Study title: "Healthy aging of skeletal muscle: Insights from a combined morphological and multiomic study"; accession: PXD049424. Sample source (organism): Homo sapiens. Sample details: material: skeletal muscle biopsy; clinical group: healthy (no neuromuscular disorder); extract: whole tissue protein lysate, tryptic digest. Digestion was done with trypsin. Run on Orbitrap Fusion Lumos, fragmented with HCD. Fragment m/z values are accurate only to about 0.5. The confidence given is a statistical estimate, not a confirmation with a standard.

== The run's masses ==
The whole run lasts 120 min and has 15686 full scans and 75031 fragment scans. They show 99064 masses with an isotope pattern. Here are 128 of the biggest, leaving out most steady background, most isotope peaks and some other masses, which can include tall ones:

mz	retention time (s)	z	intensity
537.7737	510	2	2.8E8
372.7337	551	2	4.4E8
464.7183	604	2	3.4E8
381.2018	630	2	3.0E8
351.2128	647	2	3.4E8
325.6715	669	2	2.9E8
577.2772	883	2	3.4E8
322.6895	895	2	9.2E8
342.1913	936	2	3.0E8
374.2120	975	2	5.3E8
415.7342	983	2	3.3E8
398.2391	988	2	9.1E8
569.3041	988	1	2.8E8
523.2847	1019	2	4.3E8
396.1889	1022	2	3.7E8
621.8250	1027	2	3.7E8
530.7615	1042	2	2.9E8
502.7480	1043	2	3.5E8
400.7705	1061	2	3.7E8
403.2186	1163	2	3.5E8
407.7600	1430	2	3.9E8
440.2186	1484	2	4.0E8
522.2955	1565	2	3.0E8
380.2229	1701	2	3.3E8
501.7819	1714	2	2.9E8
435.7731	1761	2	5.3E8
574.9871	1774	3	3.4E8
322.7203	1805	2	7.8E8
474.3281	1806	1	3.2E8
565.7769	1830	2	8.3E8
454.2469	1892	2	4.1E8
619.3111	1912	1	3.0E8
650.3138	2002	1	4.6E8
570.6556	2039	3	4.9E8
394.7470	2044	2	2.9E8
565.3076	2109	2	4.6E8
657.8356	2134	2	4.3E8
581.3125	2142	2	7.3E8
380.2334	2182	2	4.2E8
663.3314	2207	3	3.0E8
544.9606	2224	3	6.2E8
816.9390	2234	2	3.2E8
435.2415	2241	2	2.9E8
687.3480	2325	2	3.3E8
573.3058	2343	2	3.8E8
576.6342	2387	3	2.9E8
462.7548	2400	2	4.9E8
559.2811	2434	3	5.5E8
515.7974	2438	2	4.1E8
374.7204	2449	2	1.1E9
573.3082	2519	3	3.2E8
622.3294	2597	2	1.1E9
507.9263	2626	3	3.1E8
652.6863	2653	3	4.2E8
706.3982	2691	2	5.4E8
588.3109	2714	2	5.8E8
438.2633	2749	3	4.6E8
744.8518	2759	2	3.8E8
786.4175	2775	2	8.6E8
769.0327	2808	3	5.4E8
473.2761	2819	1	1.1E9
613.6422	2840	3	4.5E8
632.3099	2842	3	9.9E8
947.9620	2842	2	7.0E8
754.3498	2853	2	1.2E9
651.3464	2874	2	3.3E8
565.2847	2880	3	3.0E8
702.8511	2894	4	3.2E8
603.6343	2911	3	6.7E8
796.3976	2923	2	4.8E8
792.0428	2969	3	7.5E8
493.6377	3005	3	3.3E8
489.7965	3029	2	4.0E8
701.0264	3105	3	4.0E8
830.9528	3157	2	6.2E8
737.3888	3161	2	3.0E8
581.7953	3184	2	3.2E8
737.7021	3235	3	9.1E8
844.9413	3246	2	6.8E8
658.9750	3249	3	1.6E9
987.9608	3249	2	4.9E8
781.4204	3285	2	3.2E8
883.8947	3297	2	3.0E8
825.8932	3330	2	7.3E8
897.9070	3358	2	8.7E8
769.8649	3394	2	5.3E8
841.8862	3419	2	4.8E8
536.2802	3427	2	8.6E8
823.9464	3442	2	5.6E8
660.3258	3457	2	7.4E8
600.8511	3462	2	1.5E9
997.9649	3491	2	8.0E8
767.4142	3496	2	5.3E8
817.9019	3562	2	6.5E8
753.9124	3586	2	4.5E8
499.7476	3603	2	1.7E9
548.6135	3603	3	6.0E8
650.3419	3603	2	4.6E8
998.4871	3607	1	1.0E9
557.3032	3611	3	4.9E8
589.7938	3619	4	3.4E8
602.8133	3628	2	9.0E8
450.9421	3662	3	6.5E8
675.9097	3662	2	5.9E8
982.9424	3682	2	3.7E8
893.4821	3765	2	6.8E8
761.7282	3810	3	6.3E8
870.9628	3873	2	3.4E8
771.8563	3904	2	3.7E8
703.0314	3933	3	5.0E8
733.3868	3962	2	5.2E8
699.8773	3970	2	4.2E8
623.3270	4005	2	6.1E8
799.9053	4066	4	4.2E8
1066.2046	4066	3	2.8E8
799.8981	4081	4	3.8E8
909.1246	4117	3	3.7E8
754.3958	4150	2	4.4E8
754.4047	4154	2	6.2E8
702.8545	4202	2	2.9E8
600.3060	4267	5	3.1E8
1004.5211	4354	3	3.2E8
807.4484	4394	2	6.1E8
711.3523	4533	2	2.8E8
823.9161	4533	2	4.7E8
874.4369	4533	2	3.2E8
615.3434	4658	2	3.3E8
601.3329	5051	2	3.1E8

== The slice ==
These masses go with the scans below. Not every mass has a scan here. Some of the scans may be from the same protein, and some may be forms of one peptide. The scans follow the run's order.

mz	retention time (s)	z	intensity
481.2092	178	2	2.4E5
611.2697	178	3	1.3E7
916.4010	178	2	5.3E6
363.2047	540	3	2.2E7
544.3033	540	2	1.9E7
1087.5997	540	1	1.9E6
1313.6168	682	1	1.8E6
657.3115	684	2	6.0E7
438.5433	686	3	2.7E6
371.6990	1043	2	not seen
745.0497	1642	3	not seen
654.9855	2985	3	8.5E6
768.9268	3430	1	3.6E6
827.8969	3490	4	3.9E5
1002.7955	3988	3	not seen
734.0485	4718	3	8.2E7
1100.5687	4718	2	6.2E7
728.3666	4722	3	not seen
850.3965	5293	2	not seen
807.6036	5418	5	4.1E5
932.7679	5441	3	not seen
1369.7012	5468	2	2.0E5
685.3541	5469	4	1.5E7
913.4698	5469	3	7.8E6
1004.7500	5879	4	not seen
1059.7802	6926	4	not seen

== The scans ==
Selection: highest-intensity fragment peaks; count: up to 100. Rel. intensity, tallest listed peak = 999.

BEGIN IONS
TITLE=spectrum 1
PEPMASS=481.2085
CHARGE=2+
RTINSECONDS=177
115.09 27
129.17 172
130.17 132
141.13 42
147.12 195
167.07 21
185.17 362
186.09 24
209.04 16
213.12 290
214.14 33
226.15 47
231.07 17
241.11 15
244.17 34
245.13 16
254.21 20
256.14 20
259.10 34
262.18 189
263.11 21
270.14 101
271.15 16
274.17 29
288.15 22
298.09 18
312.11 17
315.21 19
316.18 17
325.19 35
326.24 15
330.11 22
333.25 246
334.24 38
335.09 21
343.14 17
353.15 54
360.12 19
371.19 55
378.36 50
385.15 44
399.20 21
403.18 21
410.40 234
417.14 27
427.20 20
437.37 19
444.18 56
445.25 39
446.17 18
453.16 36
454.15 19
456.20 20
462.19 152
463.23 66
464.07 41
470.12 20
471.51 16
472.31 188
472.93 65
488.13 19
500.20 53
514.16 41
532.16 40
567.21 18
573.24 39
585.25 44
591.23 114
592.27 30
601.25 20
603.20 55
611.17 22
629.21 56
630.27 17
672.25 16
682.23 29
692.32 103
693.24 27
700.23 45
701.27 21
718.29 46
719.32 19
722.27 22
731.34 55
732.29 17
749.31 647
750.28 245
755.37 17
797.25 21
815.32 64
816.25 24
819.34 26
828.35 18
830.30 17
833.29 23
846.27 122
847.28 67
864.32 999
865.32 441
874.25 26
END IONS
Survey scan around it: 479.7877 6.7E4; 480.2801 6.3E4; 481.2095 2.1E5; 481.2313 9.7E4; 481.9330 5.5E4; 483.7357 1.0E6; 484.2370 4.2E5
Rank 1: PDGTEEADK
ID confidence: 0.99
Other candidates: none in contention
Fragment assignments: y1-H2O = 129.17; y1 = 147.12; a2 = 185.17; b2 = 213.12; y2-H2O = 244.17; y2 = 262.18; b3 = 270.14; y3 = 333.25; b4-H2O = 353.15; b4 = 371.19; y4-H2O = 444.18; y4 = 462.19; prec-H2O++ = 472.31; b5 = 500.20; y5-H2O = 573.24; y5 = 591.23; y5 isotope = 592.27; a6 = 601.25; b6-H2O = 611.17; b6 = 629.21; b6 isotope = 630.27; b7-H2O = 682.23; y6 = 692.32; y6 isotope = 693.24; b7 = 700.23; b7 isotope = 701.27; y7-H2O = 731.34; y7 = 749.31; y7 isotope = 750.28; b8-H2O = 797.25; b8 = 815.32; b8 isotope = 816.25; y8-H2O = 846.27; y8 = 864.32; y8 isotope = 865.32

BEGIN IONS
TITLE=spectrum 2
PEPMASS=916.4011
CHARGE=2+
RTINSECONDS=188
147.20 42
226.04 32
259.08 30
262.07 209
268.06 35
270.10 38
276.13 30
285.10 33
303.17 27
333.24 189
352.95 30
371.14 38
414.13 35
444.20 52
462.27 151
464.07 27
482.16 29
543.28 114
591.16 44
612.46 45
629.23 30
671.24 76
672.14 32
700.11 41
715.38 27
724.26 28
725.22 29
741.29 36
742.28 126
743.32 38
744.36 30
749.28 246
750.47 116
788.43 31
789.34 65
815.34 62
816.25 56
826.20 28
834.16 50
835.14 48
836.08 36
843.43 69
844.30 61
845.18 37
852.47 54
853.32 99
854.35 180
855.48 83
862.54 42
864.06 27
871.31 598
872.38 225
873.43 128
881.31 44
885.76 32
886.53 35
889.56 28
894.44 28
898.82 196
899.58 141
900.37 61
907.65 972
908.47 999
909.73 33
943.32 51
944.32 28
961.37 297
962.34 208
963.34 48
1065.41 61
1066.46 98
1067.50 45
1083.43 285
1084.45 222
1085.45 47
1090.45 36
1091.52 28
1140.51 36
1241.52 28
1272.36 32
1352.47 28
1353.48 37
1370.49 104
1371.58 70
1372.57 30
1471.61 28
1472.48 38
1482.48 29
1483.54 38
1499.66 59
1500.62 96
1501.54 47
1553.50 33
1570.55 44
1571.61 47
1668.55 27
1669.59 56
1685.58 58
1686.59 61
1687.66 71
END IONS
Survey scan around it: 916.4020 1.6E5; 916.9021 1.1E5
Relative to scan 1, the neutral mass is about 870.39 Da heavier. The two peak together, so the shorter may have broken off the longer in the ion source. Shared peaks include scan 1's y1, y2, y3, y4, y5 and y7. Moved by the same mass: scan 1's b2 to 1083.43 (b9 here), b3 to 1140.51 (b10 here), b4 to 1241.52 (b11 here), b5 to 1370.49 (b12 here), b6 to 1499.66 (b13 here).
Rank 1: QREEQAEPDGTEEADK
ID confidence: 0.99
Other candidates: none in contention
Fragment assignments: y1 = 147.20; y2 = 262.07; b2-NH3 = 268.06; b2 = 285.10; y3 = 333.24; b3 = 414.13; y4-H2O = 444.20; y4 = 462.27; b4 = 543.28; y5 = 591.16; b5 = 671.24; b5 isotope = 672.14; b6-H2O = 724.26; b6-NH3 = 725.22; b6 = 742.28; b6 isotope = 743.32; y7 = 749.28; y7 isotope = 750.47; y15++ = 852.47; b7-H2O = 853.32; b7-NH3 = 854.35; b7-NH3 isotope = 855.48; b7 = 871.31; b7 isotope = 872.38; prec-H2O++ = 907.65; y9-H2O = 943.32; y9 = 961.37; y9 isotope = 962.34; b9-H2O = 1065.41; b9-NH3 = 1066.46; b9-NH3 isotope = 1067.50; b9 = 1083.43; b9 isotope = 1084.45; y10 = 1090.45; y10 isotope = 1091.52; b10 = 1140.51; b11 = 1241.52; b12-H2O = 1352.47; b12-NH3 = 1353.48; b12 = 1370.49; b12 isotope = 1371.58; a13 = 1471.61; b13-NH3 = 1482.48; b13 = 1499.66; b14-NH3 = 1553.50; b14 = 1570.55; b14 isotope = 1571.61; b15-NH3 = 1668.55

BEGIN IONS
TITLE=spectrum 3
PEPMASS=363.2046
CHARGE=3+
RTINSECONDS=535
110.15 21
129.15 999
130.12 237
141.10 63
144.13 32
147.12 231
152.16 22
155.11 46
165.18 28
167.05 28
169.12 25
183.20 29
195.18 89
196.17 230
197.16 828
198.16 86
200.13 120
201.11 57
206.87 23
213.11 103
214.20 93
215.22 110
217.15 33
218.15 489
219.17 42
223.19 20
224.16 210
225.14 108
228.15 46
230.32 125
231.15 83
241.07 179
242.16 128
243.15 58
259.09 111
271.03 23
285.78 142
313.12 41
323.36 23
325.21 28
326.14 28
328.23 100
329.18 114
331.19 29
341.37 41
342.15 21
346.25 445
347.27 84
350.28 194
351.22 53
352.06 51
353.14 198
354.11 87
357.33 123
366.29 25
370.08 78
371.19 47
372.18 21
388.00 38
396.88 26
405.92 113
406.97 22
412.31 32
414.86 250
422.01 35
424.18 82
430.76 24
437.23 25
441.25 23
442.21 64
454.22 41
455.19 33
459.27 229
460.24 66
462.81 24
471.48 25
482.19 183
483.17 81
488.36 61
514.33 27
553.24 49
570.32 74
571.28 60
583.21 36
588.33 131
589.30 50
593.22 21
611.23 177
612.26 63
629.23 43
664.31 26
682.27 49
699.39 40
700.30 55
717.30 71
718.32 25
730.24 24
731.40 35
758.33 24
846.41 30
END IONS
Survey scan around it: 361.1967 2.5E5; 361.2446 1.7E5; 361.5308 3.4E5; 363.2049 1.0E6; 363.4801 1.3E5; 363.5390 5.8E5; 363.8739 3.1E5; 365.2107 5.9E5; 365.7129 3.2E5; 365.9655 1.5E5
Rank 1: KEEIEAQIK
ID confidence: 0.90
Other candidates: QLEEEIKAK (confidence 0.05)
Fragment assignments, taking the likeliest candidate: y1-H2O = 129.15; y1 = 147.12; y4++ = 230.32; b2-NH3 = 241.07; y5-H2O++ = 285.78; prec-H2O+++ = 357.33; b7-H2O++ = 405.92; b7++ = 414.86; y4 = 459.27; y4 isotope = 460.24; y5 = 588.33; y5 isotope = 589.30; b5 = 629.23; b6 = 700.30

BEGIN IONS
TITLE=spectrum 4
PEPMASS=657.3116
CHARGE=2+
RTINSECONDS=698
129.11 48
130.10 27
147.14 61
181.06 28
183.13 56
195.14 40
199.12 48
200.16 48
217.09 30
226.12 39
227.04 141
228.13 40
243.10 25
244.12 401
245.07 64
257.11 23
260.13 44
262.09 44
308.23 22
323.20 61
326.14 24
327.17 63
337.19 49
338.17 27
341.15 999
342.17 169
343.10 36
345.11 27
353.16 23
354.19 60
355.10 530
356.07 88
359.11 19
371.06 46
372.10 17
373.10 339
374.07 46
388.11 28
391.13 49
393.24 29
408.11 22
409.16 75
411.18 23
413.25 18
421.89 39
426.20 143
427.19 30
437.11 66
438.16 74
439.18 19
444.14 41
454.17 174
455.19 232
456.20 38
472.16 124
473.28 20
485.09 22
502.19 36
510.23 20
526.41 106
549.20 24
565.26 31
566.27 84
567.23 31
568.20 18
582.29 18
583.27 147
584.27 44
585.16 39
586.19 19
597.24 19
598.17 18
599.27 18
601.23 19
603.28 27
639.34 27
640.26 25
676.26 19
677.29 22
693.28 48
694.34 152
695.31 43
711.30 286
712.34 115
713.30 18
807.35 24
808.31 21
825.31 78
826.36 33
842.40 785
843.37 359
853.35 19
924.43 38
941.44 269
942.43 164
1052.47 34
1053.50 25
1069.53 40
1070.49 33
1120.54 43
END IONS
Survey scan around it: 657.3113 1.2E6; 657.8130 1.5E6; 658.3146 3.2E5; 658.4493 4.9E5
Rank 1: EDQVMQQNPPK
ID confidence: 0.99
Other candidates: none in contention
Fragment assignments: y1-H2O = 129.11; y1 = 147.14; a2 = 217.09; y2-H2O = 226.12; b2-H2O = 227.04; y2 = 244.12; b2 = 245.07; y3-H2O = 323.20; y3 = 341.15; a3 = 345.11; b3-H2O = 355.10; b3 = 373.10; b3 isotope = 374.07; y4-NH3 = 438.16; y4-NH3 isotope = 439.18; a4 = 444.14; b4-H2O = 454.17; y4 = 455.19; y4 isotope = 456.20; b4 = 472.16; b4 isotope = 473.28; y5-H2O = 565.26; y5-NH3 = 566.27; y5-NH3 isotope = 567.23; y5 = 583.27; y5 isotope = 584.27; b5 = 603.28; y6-H2O = 693.28; y6-NH3 = 694.34; y6-NH3 isotope = 695.31; y6 = 711.30; y6 isotope = 712.34; y7-NH3 = 825.31; y7-NH3 isotope = 826.36; y7 = 842.40; y7 isotope = 843.37; y8-NH3 = 924.43; y8 = 941.44; y8 isotope = 942.43; y9 = 1069.53

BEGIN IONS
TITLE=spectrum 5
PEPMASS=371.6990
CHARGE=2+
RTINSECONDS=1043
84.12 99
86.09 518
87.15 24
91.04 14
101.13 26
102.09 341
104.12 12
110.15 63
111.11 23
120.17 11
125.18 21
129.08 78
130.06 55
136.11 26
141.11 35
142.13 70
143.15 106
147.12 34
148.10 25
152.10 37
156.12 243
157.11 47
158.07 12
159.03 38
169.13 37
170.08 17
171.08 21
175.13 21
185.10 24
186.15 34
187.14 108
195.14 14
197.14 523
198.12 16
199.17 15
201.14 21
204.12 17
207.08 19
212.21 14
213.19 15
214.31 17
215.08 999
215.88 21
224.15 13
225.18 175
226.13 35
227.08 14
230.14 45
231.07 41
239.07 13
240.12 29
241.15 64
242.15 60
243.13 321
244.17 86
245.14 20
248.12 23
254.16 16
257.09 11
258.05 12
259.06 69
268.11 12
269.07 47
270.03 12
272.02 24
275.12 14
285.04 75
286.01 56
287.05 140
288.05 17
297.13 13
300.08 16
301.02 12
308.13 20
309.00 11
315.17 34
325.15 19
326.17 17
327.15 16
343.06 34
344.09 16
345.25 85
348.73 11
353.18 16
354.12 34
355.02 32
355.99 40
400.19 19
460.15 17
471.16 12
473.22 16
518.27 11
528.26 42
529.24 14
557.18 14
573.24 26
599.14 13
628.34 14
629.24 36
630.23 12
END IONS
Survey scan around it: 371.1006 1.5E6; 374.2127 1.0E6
Rank 1: LTGAIMH
ID confidence: 0.99
Other candidates: none in contention
Fragment assignments: immonium H = 110.15; y1 = 156.12; a2 = 187.14; b2-H2O = 197.14; b2 = 215.08; y2-H2O = 269.07; b3 = 272.02; y2 = 287.05; b4 = 343.06; y5 = 528.26; y5 isotope = 529.24; y6 = 629.24; y6 isotope = 630.23

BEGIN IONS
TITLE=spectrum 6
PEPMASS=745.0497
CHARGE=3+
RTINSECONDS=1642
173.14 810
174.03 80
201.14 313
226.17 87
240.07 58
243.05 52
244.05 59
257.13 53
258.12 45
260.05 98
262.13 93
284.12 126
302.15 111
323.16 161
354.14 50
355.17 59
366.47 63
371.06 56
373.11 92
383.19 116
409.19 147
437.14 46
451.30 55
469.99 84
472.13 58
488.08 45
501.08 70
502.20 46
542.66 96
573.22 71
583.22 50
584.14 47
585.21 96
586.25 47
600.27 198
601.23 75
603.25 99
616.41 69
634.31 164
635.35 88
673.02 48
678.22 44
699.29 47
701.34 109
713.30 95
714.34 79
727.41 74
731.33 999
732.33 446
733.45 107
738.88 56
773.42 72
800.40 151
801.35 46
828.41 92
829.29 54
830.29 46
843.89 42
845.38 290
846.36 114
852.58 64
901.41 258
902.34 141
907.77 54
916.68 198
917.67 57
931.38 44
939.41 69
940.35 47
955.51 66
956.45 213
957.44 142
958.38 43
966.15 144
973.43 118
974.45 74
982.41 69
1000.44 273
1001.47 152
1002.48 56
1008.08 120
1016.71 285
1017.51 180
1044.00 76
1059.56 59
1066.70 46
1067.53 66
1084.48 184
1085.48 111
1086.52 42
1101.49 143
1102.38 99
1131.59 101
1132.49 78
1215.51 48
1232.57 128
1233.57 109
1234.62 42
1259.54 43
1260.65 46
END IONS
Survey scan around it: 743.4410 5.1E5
Rank 1: TVTVKEDQVMQQNPPKFDK via the M+1 peak
ID confidence: 0.90
Other candidates: none in contention
Fragment assignments: a2 = 173.14; b2 = 201.14; y2-H2O = 244.05; y2 = 262.13; b3-H2O = 284.12; b3 = 302.15; b4-H2O = 383.19; y3 = 409.19; y5 = 634.31; y5 isotope = 635.35; y6-H2O = 713.30; y6 = 731.33; y6 isotope = 732.33; b7 = 773.42; y7-NH3 = 828.41; y7-NH3 isotope = 829.29; y7 = 845.38; y7 isotope = 846.36; y14++ = 852.58; b8 = 901.41; b8 isotope = 902.34; y15++ = 916.68; y8-H2O = 955.51; y8-NH3 = 956.45; y8-NH3 isotope = 957.44; y16++ = 966.15; y8 = 973.43; y8 isotope = 974.45; b9 = 1000.44; b9 isotope = 1001.47; y17++ = 1016.71; y9-NH3 = 1084.48; y9-NH3 isotope = 1085.48; y9 = 1101.49; y9 isotope = 1102.38; b10 = 1131.59; b10 isotope = 1132.49; y10-NH3 = 1215.51; y10 = 1232.57; y10 isotope = 1233.57; b11 = 1259.54

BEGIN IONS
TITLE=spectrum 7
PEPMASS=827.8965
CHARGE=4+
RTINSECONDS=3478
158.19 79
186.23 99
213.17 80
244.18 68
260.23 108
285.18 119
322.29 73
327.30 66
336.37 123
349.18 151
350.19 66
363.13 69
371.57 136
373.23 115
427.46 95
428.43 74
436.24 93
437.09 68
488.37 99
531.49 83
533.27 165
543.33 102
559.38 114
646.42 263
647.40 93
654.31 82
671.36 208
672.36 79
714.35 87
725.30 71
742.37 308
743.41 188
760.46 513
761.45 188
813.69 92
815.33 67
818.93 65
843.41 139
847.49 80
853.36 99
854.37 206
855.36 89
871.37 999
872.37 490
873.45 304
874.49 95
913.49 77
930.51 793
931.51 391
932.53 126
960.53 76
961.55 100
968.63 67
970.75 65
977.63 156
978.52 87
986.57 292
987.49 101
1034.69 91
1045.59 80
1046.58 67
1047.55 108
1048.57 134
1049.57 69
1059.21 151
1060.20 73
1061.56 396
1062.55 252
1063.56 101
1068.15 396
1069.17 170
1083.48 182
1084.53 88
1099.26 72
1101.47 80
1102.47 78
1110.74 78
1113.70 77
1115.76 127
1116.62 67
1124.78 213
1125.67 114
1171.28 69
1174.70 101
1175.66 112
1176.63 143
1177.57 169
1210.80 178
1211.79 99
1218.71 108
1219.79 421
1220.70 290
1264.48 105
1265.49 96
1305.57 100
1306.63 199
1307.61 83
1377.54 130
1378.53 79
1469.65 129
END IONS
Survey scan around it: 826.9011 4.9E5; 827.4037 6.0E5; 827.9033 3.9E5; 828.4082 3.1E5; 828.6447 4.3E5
Relative to scan 2, the neutral mass is about 1476.77 Da heavier. Recurring here: that scan's b2, b4, b5, b6, b7 and b9.
Rank 1: QREEQAEPDGTEEADKSAYLMGLNSADLLK
ID confidence: 0.99
Other candidates: none in contention
Fragment assignments: y2 = 260.23; b2 = 285.18; b5++ = 336.37; y3 = 373.23; b7++ = 436.24; y4 = 488.37; y10++ = 531.49; b4 = 543.33; y5 = 559.38; y6 = 646.42; y6 isotope = 647.40; b5-NH3 = 654.31; b5 = 671.36; b5 isotope = 672.36; a6 = 714.35; b6-NH3 = 725.30; b6 = 742.37; y7 = 760.46; y7 isotope = 761.45; y23+++ = 813.69; b15++ or a7 = 843.41; b7-H2O = 853.36; b7-NH3 = 854.37; b7-NH3 isotope = 855.36; b7 = 871.37; b7 isotope = 872.37; y9-NH3 = 913.49; y9 = 930.51; y9 isotope = 931.51; b8 = 968.63; b18-H2O++ = 977.63; b18++ = 986.57; y19++ = 1034.69; b19-H2O++ = 1059.21; y10 = 1061.56; y10 isotope = 1062.55; b19++ = 1068.15; b9 = 1083.48; b9 isotope = 1084.53; y21++ = 1113.70; b20++ = 1124.78; y22++ = 1171.28; y11 = 1174.70; b22++ = 1218.71; y23++ = 1219.79

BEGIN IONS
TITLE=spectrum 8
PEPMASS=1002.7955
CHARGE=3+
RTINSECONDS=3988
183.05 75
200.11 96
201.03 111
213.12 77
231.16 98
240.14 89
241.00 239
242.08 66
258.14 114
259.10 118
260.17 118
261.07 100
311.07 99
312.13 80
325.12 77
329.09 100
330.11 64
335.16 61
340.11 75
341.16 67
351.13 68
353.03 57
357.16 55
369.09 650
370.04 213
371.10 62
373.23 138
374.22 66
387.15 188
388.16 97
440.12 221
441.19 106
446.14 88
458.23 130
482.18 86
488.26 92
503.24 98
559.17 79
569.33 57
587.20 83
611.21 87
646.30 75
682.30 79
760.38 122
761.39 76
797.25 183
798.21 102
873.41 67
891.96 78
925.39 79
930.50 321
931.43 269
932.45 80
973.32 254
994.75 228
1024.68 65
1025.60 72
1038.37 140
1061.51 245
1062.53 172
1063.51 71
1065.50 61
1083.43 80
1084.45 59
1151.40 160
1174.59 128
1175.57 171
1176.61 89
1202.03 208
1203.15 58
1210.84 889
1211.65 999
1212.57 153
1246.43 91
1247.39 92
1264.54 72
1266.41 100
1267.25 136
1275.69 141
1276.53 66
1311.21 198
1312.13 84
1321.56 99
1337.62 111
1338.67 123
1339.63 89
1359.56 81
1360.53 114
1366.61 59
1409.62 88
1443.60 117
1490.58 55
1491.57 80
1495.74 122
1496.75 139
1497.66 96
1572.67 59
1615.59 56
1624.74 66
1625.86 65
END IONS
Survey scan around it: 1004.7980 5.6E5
Rank 1: EEQAEPDGTEEAD(-18.01)KSAYLMGLNSADLLK
ID confidence: 0.40
Other candidates: EEQAEPDGTE(-18.01)EADKSAYLMGLNSADLLK (confidence 0.15); EEQAEPDGTEE(-18.01)ADKSAYLMGLNSADLLK (confidence 0.15); EEQAEPD(-18.01)GTEEADKSAYLMGLNSADLLK (confidence 0.10)
Fragment assignments, taking the likeliest candidate: a2 = 231.16; b2-H2O = 241.00; b2 = 259.10; y2 = 260.17; b3-H2O = 369.09; b3-H2O isotope = 370.04; y3 = 373.23; b3 = 387.15; b4-H2O = 440.12; b4 = 458.23; y4 = 488.26; b5 = 587.20; y6 = 646.30; y7 = 760.38; y7 isotope = 761.39; y8 = 873.41; y9 = 930.50; b18++ = 973.32; y19++ = 1025.60; y10 = 1061.51; y10 isotope = 1062.53; y11 = 1174.59; y23++ = 1210.84; y12 = 1337.62; y14 = 1495.74; y14 isotope = 1496.75

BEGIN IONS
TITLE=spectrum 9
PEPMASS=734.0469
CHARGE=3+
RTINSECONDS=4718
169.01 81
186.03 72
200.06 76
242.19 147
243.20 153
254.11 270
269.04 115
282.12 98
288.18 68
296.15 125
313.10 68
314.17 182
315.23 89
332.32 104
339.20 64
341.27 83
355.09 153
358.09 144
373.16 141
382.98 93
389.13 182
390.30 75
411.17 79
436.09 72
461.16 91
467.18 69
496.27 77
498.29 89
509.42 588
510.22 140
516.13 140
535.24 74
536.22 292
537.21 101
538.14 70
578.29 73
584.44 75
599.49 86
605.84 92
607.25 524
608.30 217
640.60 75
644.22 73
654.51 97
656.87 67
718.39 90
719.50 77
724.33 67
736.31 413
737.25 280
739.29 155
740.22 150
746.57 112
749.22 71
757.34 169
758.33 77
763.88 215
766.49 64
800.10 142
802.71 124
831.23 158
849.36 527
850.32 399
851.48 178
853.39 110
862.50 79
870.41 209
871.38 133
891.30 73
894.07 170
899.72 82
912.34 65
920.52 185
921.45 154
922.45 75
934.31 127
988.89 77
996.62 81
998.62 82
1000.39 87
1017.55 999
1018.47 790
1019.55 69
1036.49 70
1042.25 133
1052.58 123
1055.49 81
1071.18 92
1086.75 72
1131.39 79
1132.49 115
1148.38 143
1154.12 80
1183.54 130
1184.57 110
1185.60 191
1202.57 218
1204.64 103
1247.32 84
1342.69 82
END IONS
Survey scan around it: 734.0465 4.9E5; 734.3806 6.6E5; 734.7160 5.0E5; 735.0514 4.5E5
Rank 1: GTLEDQIIQANPALEAFGNAK
ID confidence: 0.99
Other candidates: none in contention
Fragment assignments: y2-H2O = 200.06; b3-H2O = 254.11; y3-H2O = 314.17; a4 = 373.16; y4 = 389.13; y10++ = 509.42; b5 = 516.13; b10++ = 535.24; y5 = 536.22; y5 isotope = 537.21; y6 = 607.25; y6 isotope = 608.30; b6 = 644.22; y13-H2O++ = 656.87; y7 = 736.31; b7-H2O = 739.29; b7 = 757.34; b7 isotope = 758.33; y8 = 849.36; b8-NH3 = 853.39; b8 = 870.41; b8 isotope = 871.38; y9 = 920.52; b9 = 998.62; y10 = 1017.55; y10 isotope = 1018.47; y11 = 1131.39; b11 = 1183.54; b11 isotope = 1184.57; y12 = 1202.57

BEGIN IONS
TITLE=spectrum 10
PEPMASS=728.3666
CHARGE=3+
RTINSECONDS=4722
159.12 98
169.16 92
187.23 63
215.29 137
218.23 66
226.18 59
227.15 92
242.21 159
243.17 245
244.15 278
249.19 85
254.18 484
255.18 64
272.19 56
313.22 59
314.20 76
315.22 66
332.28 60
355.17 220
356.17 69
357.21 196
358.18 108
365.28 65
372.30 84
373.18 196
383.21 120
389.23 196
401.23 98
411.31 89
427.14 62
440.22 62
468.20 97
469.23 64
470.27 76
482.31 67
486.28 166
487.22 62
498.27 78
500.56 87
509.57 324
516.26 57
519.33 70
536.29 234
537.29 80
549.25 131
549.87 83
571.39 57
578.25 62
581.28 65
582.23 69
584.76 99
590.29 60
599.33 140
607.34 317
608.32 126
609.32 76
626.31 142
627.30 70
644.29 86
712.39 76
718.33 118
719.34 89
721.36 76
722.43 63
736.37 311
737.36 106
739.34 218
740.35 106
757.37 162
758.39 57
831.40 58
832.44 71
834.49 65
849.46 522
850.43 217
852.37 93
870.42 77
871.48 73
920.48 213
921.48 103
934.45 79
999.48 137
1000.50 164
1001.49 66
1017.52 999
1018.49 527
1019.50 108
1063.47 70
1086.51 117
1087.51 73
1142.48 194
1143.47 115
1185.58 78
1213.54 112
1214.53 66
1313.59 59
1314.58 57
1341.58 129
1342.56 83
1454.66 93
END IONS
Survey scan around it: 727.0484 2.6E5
Rank 1: GTLEDQIIQAN(-17.03)PALEAFGNAK
ID confidence: 0.30
Other candidates: GTLEDQIIQ(-17.03)ANPALEAFGNAK (confidence 0.10)
Fragment assignments, taking the likeliest candidate: b2 = 159.12; y2 = 218.23; a3 = 244.15; b3-H2O = 254.18; b3 = 272.19; y3-H2O = 314.20; y3 = 332.28; a4 = 373.18; b4-H2O = 383.21; y4 = 389.23; b4 = 401.23; b5-H2O = 498.27; y10++ = 509.57; b5 = 516.26; y5-NH3 = 519.33; y5 = 536.29; y5 isotope = 537.29; y6-NH3 = 590.29; y6 = 607.34; y6 isotope = 608.32; b6-H2O = 626.31; b6 = 644.29; y7-H2O = 718.33; y7 = 736.37; y7 isotope = 737.36; b7-H2O = 739.34; b7 = 757.37; b7 isotope = 758.39; y8-H2O = 831.40; y8-NH3 = 832.44; y16++ = 834.49; y8 = 849.46; y8 isotope = 850.43; b8-H2O = 852.37; b8 = 870.42; y9 = 920.48; y9 isotope = 921.48; y10-H2O = 999.48; y10-NH3 = 1000.50; y10-NH3 isotope = 1001.49; y10 = 1017.52; y10 isotope = 1018.49; y20++ = 1063.47; y12 = 1185.58; y13 = 1313.59; y13 isotope = 1314.58

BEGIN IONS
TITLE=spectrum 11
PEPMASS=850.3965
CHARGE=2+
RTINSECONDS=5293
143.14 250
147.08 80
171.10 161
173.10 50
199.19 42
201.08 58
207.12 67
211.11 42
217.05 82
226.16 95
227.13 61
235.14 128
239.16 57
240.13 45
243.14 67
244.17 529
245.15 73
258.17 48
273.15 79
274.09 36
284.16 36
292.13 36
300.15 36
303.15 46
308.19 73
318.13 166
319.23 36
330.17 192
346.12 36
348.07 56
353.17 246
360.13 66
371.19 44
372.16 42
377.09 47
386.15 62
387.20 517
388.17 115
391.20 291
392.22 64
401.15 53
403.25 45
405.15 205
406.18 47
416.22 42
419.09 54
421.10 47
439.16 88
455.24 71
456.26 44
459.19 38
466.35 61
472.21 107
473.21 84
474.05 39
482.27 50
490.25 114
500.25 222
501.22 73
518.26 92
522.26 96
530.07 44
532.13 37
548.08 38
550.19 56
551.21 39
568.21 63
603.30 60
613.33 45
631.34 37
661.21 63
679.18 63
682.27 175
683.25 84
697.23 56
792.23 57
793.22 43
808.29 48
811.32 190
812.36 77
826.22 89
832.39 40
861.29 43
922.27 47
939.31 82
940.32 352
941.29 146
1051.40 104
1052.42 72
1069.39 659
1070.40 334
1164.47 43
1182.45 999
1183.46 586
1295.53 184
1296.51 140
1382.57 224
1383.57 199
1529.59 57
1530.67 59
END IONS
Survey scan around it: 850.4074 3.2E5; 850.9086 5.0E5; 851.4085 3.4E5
Rank 1: GIM(+15.99)SILEEEC(+57.02)MFPK
ID confidence: 0.90
Other candidates: none in contention
Fragment assignments: a2 = 143.14; y1 = 147.08; b2 = 171.10; y2-H2O = 226.16; y2 = 244.17; b3-H2O = 300.15; b3 = 318.13; a4 = 377.09; b4-H2O = 387.20; b4-H2O isotope = 388.17; y3 = 391.20; y3 isotope = 392.22; b4 = 405.15; b4 isotope = 406.18; a5 = 490.25; b5-H2O = 500.25; b5 = 518.26; y4 = 522.26; a6 = 603.30; b6-H2O = 613.33; b6 = 631.34; y5 = 682.27; y5 isotope = 683.25; y6 = 811.32; y6 isotope = 812.36; y7-H2O = 922.27; y7 = 940.32; y7 isotope = 941.29; y8-H2O = 1051.40; y8 = 1069.39; y8 isotope = 1070.40; y9-H2O = 1164.47; y9 = 1182.45; y9 isotope = 1183.46; y10 = 1295.53; y10 isotope = 1296.51; y11 = 1382.57; y11 isotope = 1383.57; y12 = 1529.59; y12 isotope = 1530.67

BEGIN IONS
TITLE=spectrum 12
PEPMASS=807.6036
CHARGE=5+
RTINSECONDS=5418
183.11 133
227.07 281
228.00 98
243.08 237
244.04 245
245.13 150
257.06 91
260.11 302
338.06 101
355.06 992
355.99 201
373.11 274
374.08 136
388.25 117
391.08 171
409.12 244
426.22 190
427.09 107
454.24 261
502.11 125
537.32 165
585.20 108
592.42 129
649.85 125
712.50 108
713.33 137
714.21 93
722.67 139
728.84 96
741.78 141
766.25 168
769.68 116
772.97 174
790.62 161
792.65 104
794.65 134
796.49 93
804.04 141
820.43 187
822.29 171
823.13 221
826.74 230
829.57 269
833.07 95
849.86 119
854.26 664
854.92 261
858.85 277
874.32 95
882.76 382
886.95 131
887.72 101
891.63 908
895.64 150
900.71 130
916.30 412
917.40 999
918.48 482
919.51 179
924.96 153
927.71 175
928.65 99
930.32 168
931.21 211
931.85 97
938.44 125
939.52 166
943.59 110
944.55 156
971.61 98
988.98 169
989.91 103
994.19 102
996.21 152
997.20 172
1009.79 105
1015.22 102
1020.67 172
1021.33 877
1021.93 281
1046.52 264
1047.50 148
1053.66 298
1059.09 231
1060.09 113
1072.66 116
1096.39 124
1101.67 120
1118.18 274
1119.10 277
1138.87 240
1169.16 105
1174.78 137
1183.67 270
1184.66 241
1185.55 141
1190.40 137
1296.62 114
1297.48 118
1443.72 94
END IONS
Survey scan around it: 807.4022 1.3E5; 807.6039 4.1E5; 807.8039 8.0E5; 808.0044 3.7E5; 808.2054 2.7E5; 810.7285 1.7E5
Rank 1: EDQVMQQNPPKFDKIEDMAMLTFLHEPAVLYNLK via the M+1 peak
ID confidence: 0.90
Other candidates: none in contention
Fragment assignments: y2-NH3 = 243.08; y2 = 260.11; b3-H2O = 355.06; b3-H2O isotope = 355.99; b3 = 373.11; y4 = 537.32; b5-H2O = 585.20; y10++ = 592.42; y13++ = 772.97; prec-H2O^5 = 804.04; y7 = 820.43; y14++ = 829.57; y8 = 917.40; y8 isotope = 918.48; y17++ = 996.21; b17++ = 1021.93; y9 = 1046.52; y9 isotope = 1047.50; y18++ = 1053.66; y19++ = 1118.18; y20++ = 1174.78; y10 = 1183.67; y10 isotope = 1184.66; y11 or y22++ = 1296.62; y12 = 1443.72

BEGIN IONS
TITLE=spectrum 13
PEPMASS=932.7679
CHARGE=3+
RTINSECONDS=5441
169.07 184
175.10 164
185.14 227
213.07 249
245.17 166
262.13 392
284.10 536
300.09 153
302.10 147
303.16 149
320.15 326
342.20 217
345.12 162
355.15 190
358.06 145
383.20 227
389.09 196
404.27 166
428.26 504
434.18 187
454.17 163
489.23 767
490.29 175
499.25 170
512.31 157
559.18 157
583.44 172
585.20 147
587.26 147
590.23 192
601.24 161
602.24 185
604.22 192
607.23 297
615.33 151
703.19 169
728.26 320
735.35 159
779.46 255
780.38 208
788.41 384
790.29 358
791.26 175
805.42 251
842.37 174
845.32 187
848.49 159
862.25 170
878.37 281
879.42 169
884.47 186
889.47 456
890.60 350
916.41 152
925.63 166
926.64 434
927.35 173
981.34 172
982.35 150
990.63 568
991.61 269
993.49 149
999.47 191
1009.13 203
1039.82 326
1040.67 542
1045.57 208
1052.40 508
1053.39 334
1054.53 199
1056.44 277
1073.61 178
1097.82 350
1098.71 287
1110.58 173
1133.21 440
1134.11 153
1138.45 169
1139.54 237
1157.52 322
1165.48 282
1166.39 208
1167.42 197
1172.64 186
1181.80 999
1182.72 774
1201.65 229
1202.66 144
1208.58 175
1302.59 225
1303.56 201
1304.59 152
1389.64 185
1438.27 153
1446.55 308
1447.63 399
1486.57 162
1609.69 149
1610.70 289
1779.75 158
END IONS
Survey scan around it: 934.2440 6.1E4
Rank 1: no peptide assigned

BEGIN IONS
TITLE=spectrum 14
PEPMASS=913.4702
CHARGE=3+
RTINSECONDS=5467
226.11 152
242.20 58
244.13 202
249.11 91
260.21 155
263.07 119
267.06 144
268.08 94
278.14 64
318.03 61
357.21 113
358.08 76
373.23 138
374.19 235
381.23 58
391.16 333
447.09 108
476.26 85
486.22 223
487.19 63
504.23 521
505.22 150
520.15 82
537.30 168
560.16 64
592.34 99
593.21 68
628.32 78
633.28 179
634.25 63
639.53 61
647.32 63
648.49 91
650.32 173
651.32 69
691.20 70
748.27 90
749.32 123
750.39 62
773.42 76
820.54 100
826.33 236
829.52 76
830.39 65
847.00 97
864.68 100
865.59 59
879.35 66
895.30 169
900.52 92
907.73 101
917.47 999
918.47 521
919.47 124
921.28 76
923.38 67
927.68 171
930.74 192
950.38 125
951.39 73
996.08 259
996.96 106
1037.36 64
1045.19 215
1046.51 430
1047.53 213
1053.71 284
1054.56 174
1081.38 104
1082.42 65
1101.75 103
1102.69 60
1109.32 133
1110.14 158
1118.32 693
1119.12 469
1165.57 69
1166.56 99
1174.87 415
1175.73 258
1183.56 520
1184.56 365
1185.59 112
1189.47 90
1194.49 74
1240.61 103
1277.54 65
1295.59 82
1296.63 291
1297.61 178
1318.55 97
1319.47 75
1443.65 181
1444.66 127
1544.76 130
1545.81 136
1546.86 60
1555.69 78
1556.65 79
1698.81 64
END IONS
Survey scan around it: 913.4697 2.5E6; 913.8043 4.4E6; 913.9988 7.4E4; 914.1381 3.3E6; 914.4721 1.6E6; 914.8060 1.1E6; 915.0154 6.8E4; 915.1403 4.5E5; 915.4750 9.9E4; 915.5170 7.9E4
Rank 1: FDKIEDMAMLTFLHEPAVLYNLK
ID confidence: 0.99
Other candidates: none in contention
Fragment assignments: y2-H2O = 242.20; y2 = 260.21; b2 = 263.07; y3-NH3 = 357.21; y3 = 374.19; b3 = 391.16; b4-H2O = 486.22; b4 = 504.23; b4 isotope = 505.22; y4 = 537.30; y10++ = 592.34; b5 = 633.28; b5 isotope = 634.25; b11++ = 648.49; y5 = 650.32; y5 isotope = 651.32; b6 = 748.27; y6 = 749.32; y6 isotope = 750.39; y7 or y14-H2O++ = 820.54; y14++ = 829.52; b14++ = 847.00; y22+++ or b22+++ = 864.68; b7 = 879.35; y15++ = 895.30; y8-NH3 = 900.52; prec-H2O+++ = 907.73; y8 = 917.47; y8 isotope = 918.47; y16++ = 930.74; b8 = 950.38; b8 isotope = 951.39; y17++ = 996.08; b18++ = 1045.19; y9 = 1046.51; y9 isotope = 1047.53; y18++ = 1053.71; b9 = 1081.38; b9 isotope = 1082.42; b19++ = 1101.75; y19++ = 1118.32; y20++ = 1174.87; y10 = 1183.56; y10 isotope = 1184.56; b10 = 1194.49; b11-H2O = 1277.54; b11 = 1295.59; y11 or b22++ = 1296.63; y12 = 1443.65; y12 isotope = 1444.66; y13 = 1544.76; y13 isotope = 1545.81; b13 = 1555.69; b13 isotope = 1556.65

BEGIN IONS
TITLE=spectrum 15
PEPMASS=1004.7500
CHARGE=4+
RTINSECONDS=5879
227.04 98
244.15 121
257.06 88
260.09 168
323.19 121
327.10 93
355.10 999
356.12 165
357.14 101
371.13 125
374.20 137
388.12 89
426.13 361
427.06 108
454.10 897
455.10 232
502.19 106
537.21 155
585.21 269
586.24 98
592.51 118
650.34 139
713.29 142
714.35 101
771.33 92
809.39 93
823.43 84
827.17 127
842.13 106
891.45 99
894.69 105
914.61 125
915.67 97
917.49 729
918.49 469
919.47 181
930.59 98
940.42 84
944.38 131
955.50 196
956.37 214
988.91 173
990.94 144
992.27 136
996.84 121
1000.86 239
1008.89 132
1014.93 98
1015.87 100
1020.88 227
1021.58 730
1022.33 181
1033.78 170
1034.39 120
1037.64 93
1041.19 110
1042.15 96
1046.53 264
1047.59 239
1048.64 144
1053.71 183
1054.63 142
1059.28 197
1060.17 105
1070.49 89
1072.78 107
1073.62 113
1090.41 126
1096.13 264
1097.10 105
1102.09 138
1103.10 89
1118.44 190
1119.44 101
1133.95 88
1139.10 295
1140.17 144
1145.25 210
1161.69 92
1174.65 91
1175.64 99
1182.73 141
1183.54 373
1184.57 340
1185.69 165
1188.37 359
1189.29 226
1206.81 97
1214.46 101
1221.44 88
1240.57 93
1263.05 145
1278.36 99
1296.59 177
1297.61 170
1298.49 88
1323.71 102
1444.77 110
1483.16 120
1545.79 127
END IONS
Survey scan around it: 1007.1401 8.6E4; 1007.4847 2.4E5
Rank 1: EDQVMQQ(-17.03)NPPKFDKIEDMAMLTFLHEPAVLYNLK
ID confidence: 0.25
Other candidates: EDQVMQQN(-17.03)PPKFDKIEDMAMLTFLHEPAVLYNLK (confidence 0.25); EDQVMQ(-17.03)QNPPKFDKIEDMAMLTFLHEPAVLYNLK (confidence 0.10)
Fragment assignments, taking the likeliest candidate: b2-H2O = 227.04; y2 = 260.09; b3-H2O = 355.10; b3-H2O isotope = 356.12; y3 = 374.20; b4-H2O = 454.10; y4 = 537.21; b5-H2O = 585.21; b5-H2O isotope = 586.24; y5 = 650.34; b12++ or b6-H2O = 713.29; b15++ = 891.45; y8 = 917.49; y8 isotope = 918.49; y16++ = 930.59; b8 = 956.37; y9 = 1046.53; y18++ = 1053.71; y20++ = 1174.65; y10 = 1183.54; y10 isotope = 1184.57

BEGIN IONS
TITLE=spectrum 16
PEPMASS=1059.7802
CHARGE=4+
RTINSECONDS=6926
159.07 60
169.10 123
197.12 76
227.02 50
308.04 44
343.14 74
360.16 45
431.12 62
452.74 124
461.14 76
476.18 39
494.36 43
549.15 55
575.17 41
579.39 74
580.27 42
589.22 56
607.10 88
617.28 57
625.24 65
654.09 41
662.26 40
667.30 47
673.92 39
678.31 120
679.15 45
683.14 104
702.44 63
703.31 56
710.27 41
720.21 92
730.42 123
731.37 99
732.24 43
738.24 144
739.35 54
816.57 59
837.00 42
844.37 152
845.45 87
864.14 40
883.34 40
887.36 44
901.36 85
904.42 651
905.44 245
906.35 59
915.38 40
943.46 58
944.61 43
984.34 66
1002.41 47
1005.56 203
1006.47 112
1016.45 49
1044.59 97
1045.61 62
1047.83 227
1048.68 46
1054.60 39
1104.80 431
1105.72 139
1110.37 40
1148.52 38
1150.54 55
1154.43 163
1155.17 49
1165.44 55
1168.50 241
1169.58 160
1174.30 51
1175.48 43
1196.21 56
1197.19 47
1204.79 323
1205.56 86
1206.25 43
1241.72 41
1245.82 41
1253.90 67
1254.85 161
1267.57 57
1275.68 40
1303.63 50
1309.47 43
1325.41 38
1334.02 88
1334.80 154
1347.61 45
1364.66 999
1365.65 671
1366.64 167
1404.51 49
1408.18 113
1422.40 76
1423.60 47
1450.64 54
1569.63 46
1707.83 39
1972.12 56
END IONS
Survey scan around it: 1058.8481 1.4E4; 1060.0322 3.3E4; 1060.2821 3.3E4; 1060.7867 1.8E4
Rank 1: YGSWMIYTYSGLFC(+57.02)VTVNPYK(+42.05)WLPVYTPEVVAAYR
ID confidence: 0.85
Other candidates: none in contention
Fragment assignments: immonium W = 159.07; b3 = 308.04; y8++ = 452.74; b4-H2O = 476.18; y5 = 579.39; b5-H2O = 607.10; b5 = 625.24; y6 = 678.31; y6 isotope = 679.15; y12++ = 683.14; a6 = 710.27; b6-H2O = 720.21; b6 = 738.24; b7-H2O = 883.34; y8-NH3 = 887.36; b7 = 901.36; y8 = 904.42; y8 isotope = 905.44; b8-H2O = 984.34; b8 = 1002.41; y9 = 1005.56; y9 isotope = 1006.47; y17++ = 1047.83; y18++ = 1104.80; y10-H2O = 1150.54; y19++ = 1154.43; b9 = 1165.44; y10 = 1168.50; y10 isotope = 1169.58; y20++ = 1204.79; y11 = 1267.57; b11 = 1309.47; y22++ = 1334.02; y12-NH3 = 1347.61; y12 = 1364.66; y12 isotope = 1365.65; b12-H2O = 1404.51; y23++ = 1408.18; b13 = 1569.63

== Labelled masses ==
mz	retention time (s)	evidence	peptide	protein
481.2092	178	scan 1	PDGTEEADK	MYH7
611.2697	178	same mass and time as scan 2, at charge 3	QREEQAEPDGTEEADK	MYH7
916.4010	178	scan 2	QREEQAEPDGTEEADK	MYH7
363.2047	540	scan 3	KEEIEAQIK	-
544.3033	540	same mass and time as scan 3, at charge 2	KEEIEAQIK	-
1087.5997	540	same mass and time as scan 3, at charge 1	KEEIEAQIK	-
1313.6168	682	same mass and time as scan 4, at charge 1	EDQVMQQNPPK	MYH7
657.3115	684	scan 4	EDQVMQQNPPK	MYH7
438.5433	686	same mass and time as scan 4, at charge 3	EDQVMQQNPPK	MYH7
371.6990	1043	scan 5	LTGAIMH	MYH7 (or a close relative)
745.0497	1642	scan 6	TVTVKEDQVMQQNPPKFDK via the M+1 peak	MYH7
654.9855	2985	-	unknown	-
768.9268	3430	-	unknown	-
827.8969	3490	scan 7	QREEQAEPDGTEEADKSAYLMGLNSADLLK	MYH7
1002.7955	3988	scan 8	EEQAEPDGTEEAD(-18.01)KSAYLMGLNSADLLK (only a guess)	MYH7, if the peptide is right
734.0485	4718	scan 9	GTLEDQIIQANPALEAFGNAK	MYH7 (or a close relative)
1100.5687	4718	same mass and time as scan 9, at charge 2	GTLEDQIIQANPALEAFGNAK	MYH7 (or a close relative)
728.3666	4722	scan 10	GTLEDQIIQAN(-17.03)PALEAFGNAK (only a guess)	MYH7 (or a close relative), if the peptide is right
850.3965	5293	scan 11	GIM(+15.99)SILEEEC(+57.02)MFPK	MYH7 (or a close relative)
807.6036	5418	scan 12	EDQVMQQNPPKFDKIEDMAMLTFLHEPAVLYNLK via the M+1 peak	MYH7
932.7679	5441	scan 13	unknown	-
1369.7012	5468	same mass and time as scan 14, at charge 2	FDKIEDMAMLTFLHEPAVLYNLK	MYH7
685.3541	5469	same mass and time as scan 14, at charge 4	FDKIEDMAMLTFLHEPAVLYNLK	MYH7
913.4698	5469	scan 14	FDKIEDMAMLTFLHEPAVLYNLK	MYH7
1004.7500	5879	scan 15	EDQVMQQ(-17.03)NPPKFDKIEDMAMLTFLHEPAVLYNLK (only a guess)	MYH7, if the peptide is right
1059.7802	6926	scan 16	YGSWMIYTYSGLFC(+57.02)VTVNPYK(+42.05)WLPVYTPEVVAAYR	MYH7

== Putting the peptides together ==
- Scans 1, 2, 4, 5, 6, 7, 9, 11, 12, 14 and 16: 11 peptides of Myosin-7 (MYH7, P12883). These scans cover residues 68-106, 109-143, 214-234, 352-358, 368-397 and 529-542 of its 1935 residues. 3 of the peptides could also come from a close relative. Scans 8, 10 and 15 may belong here too.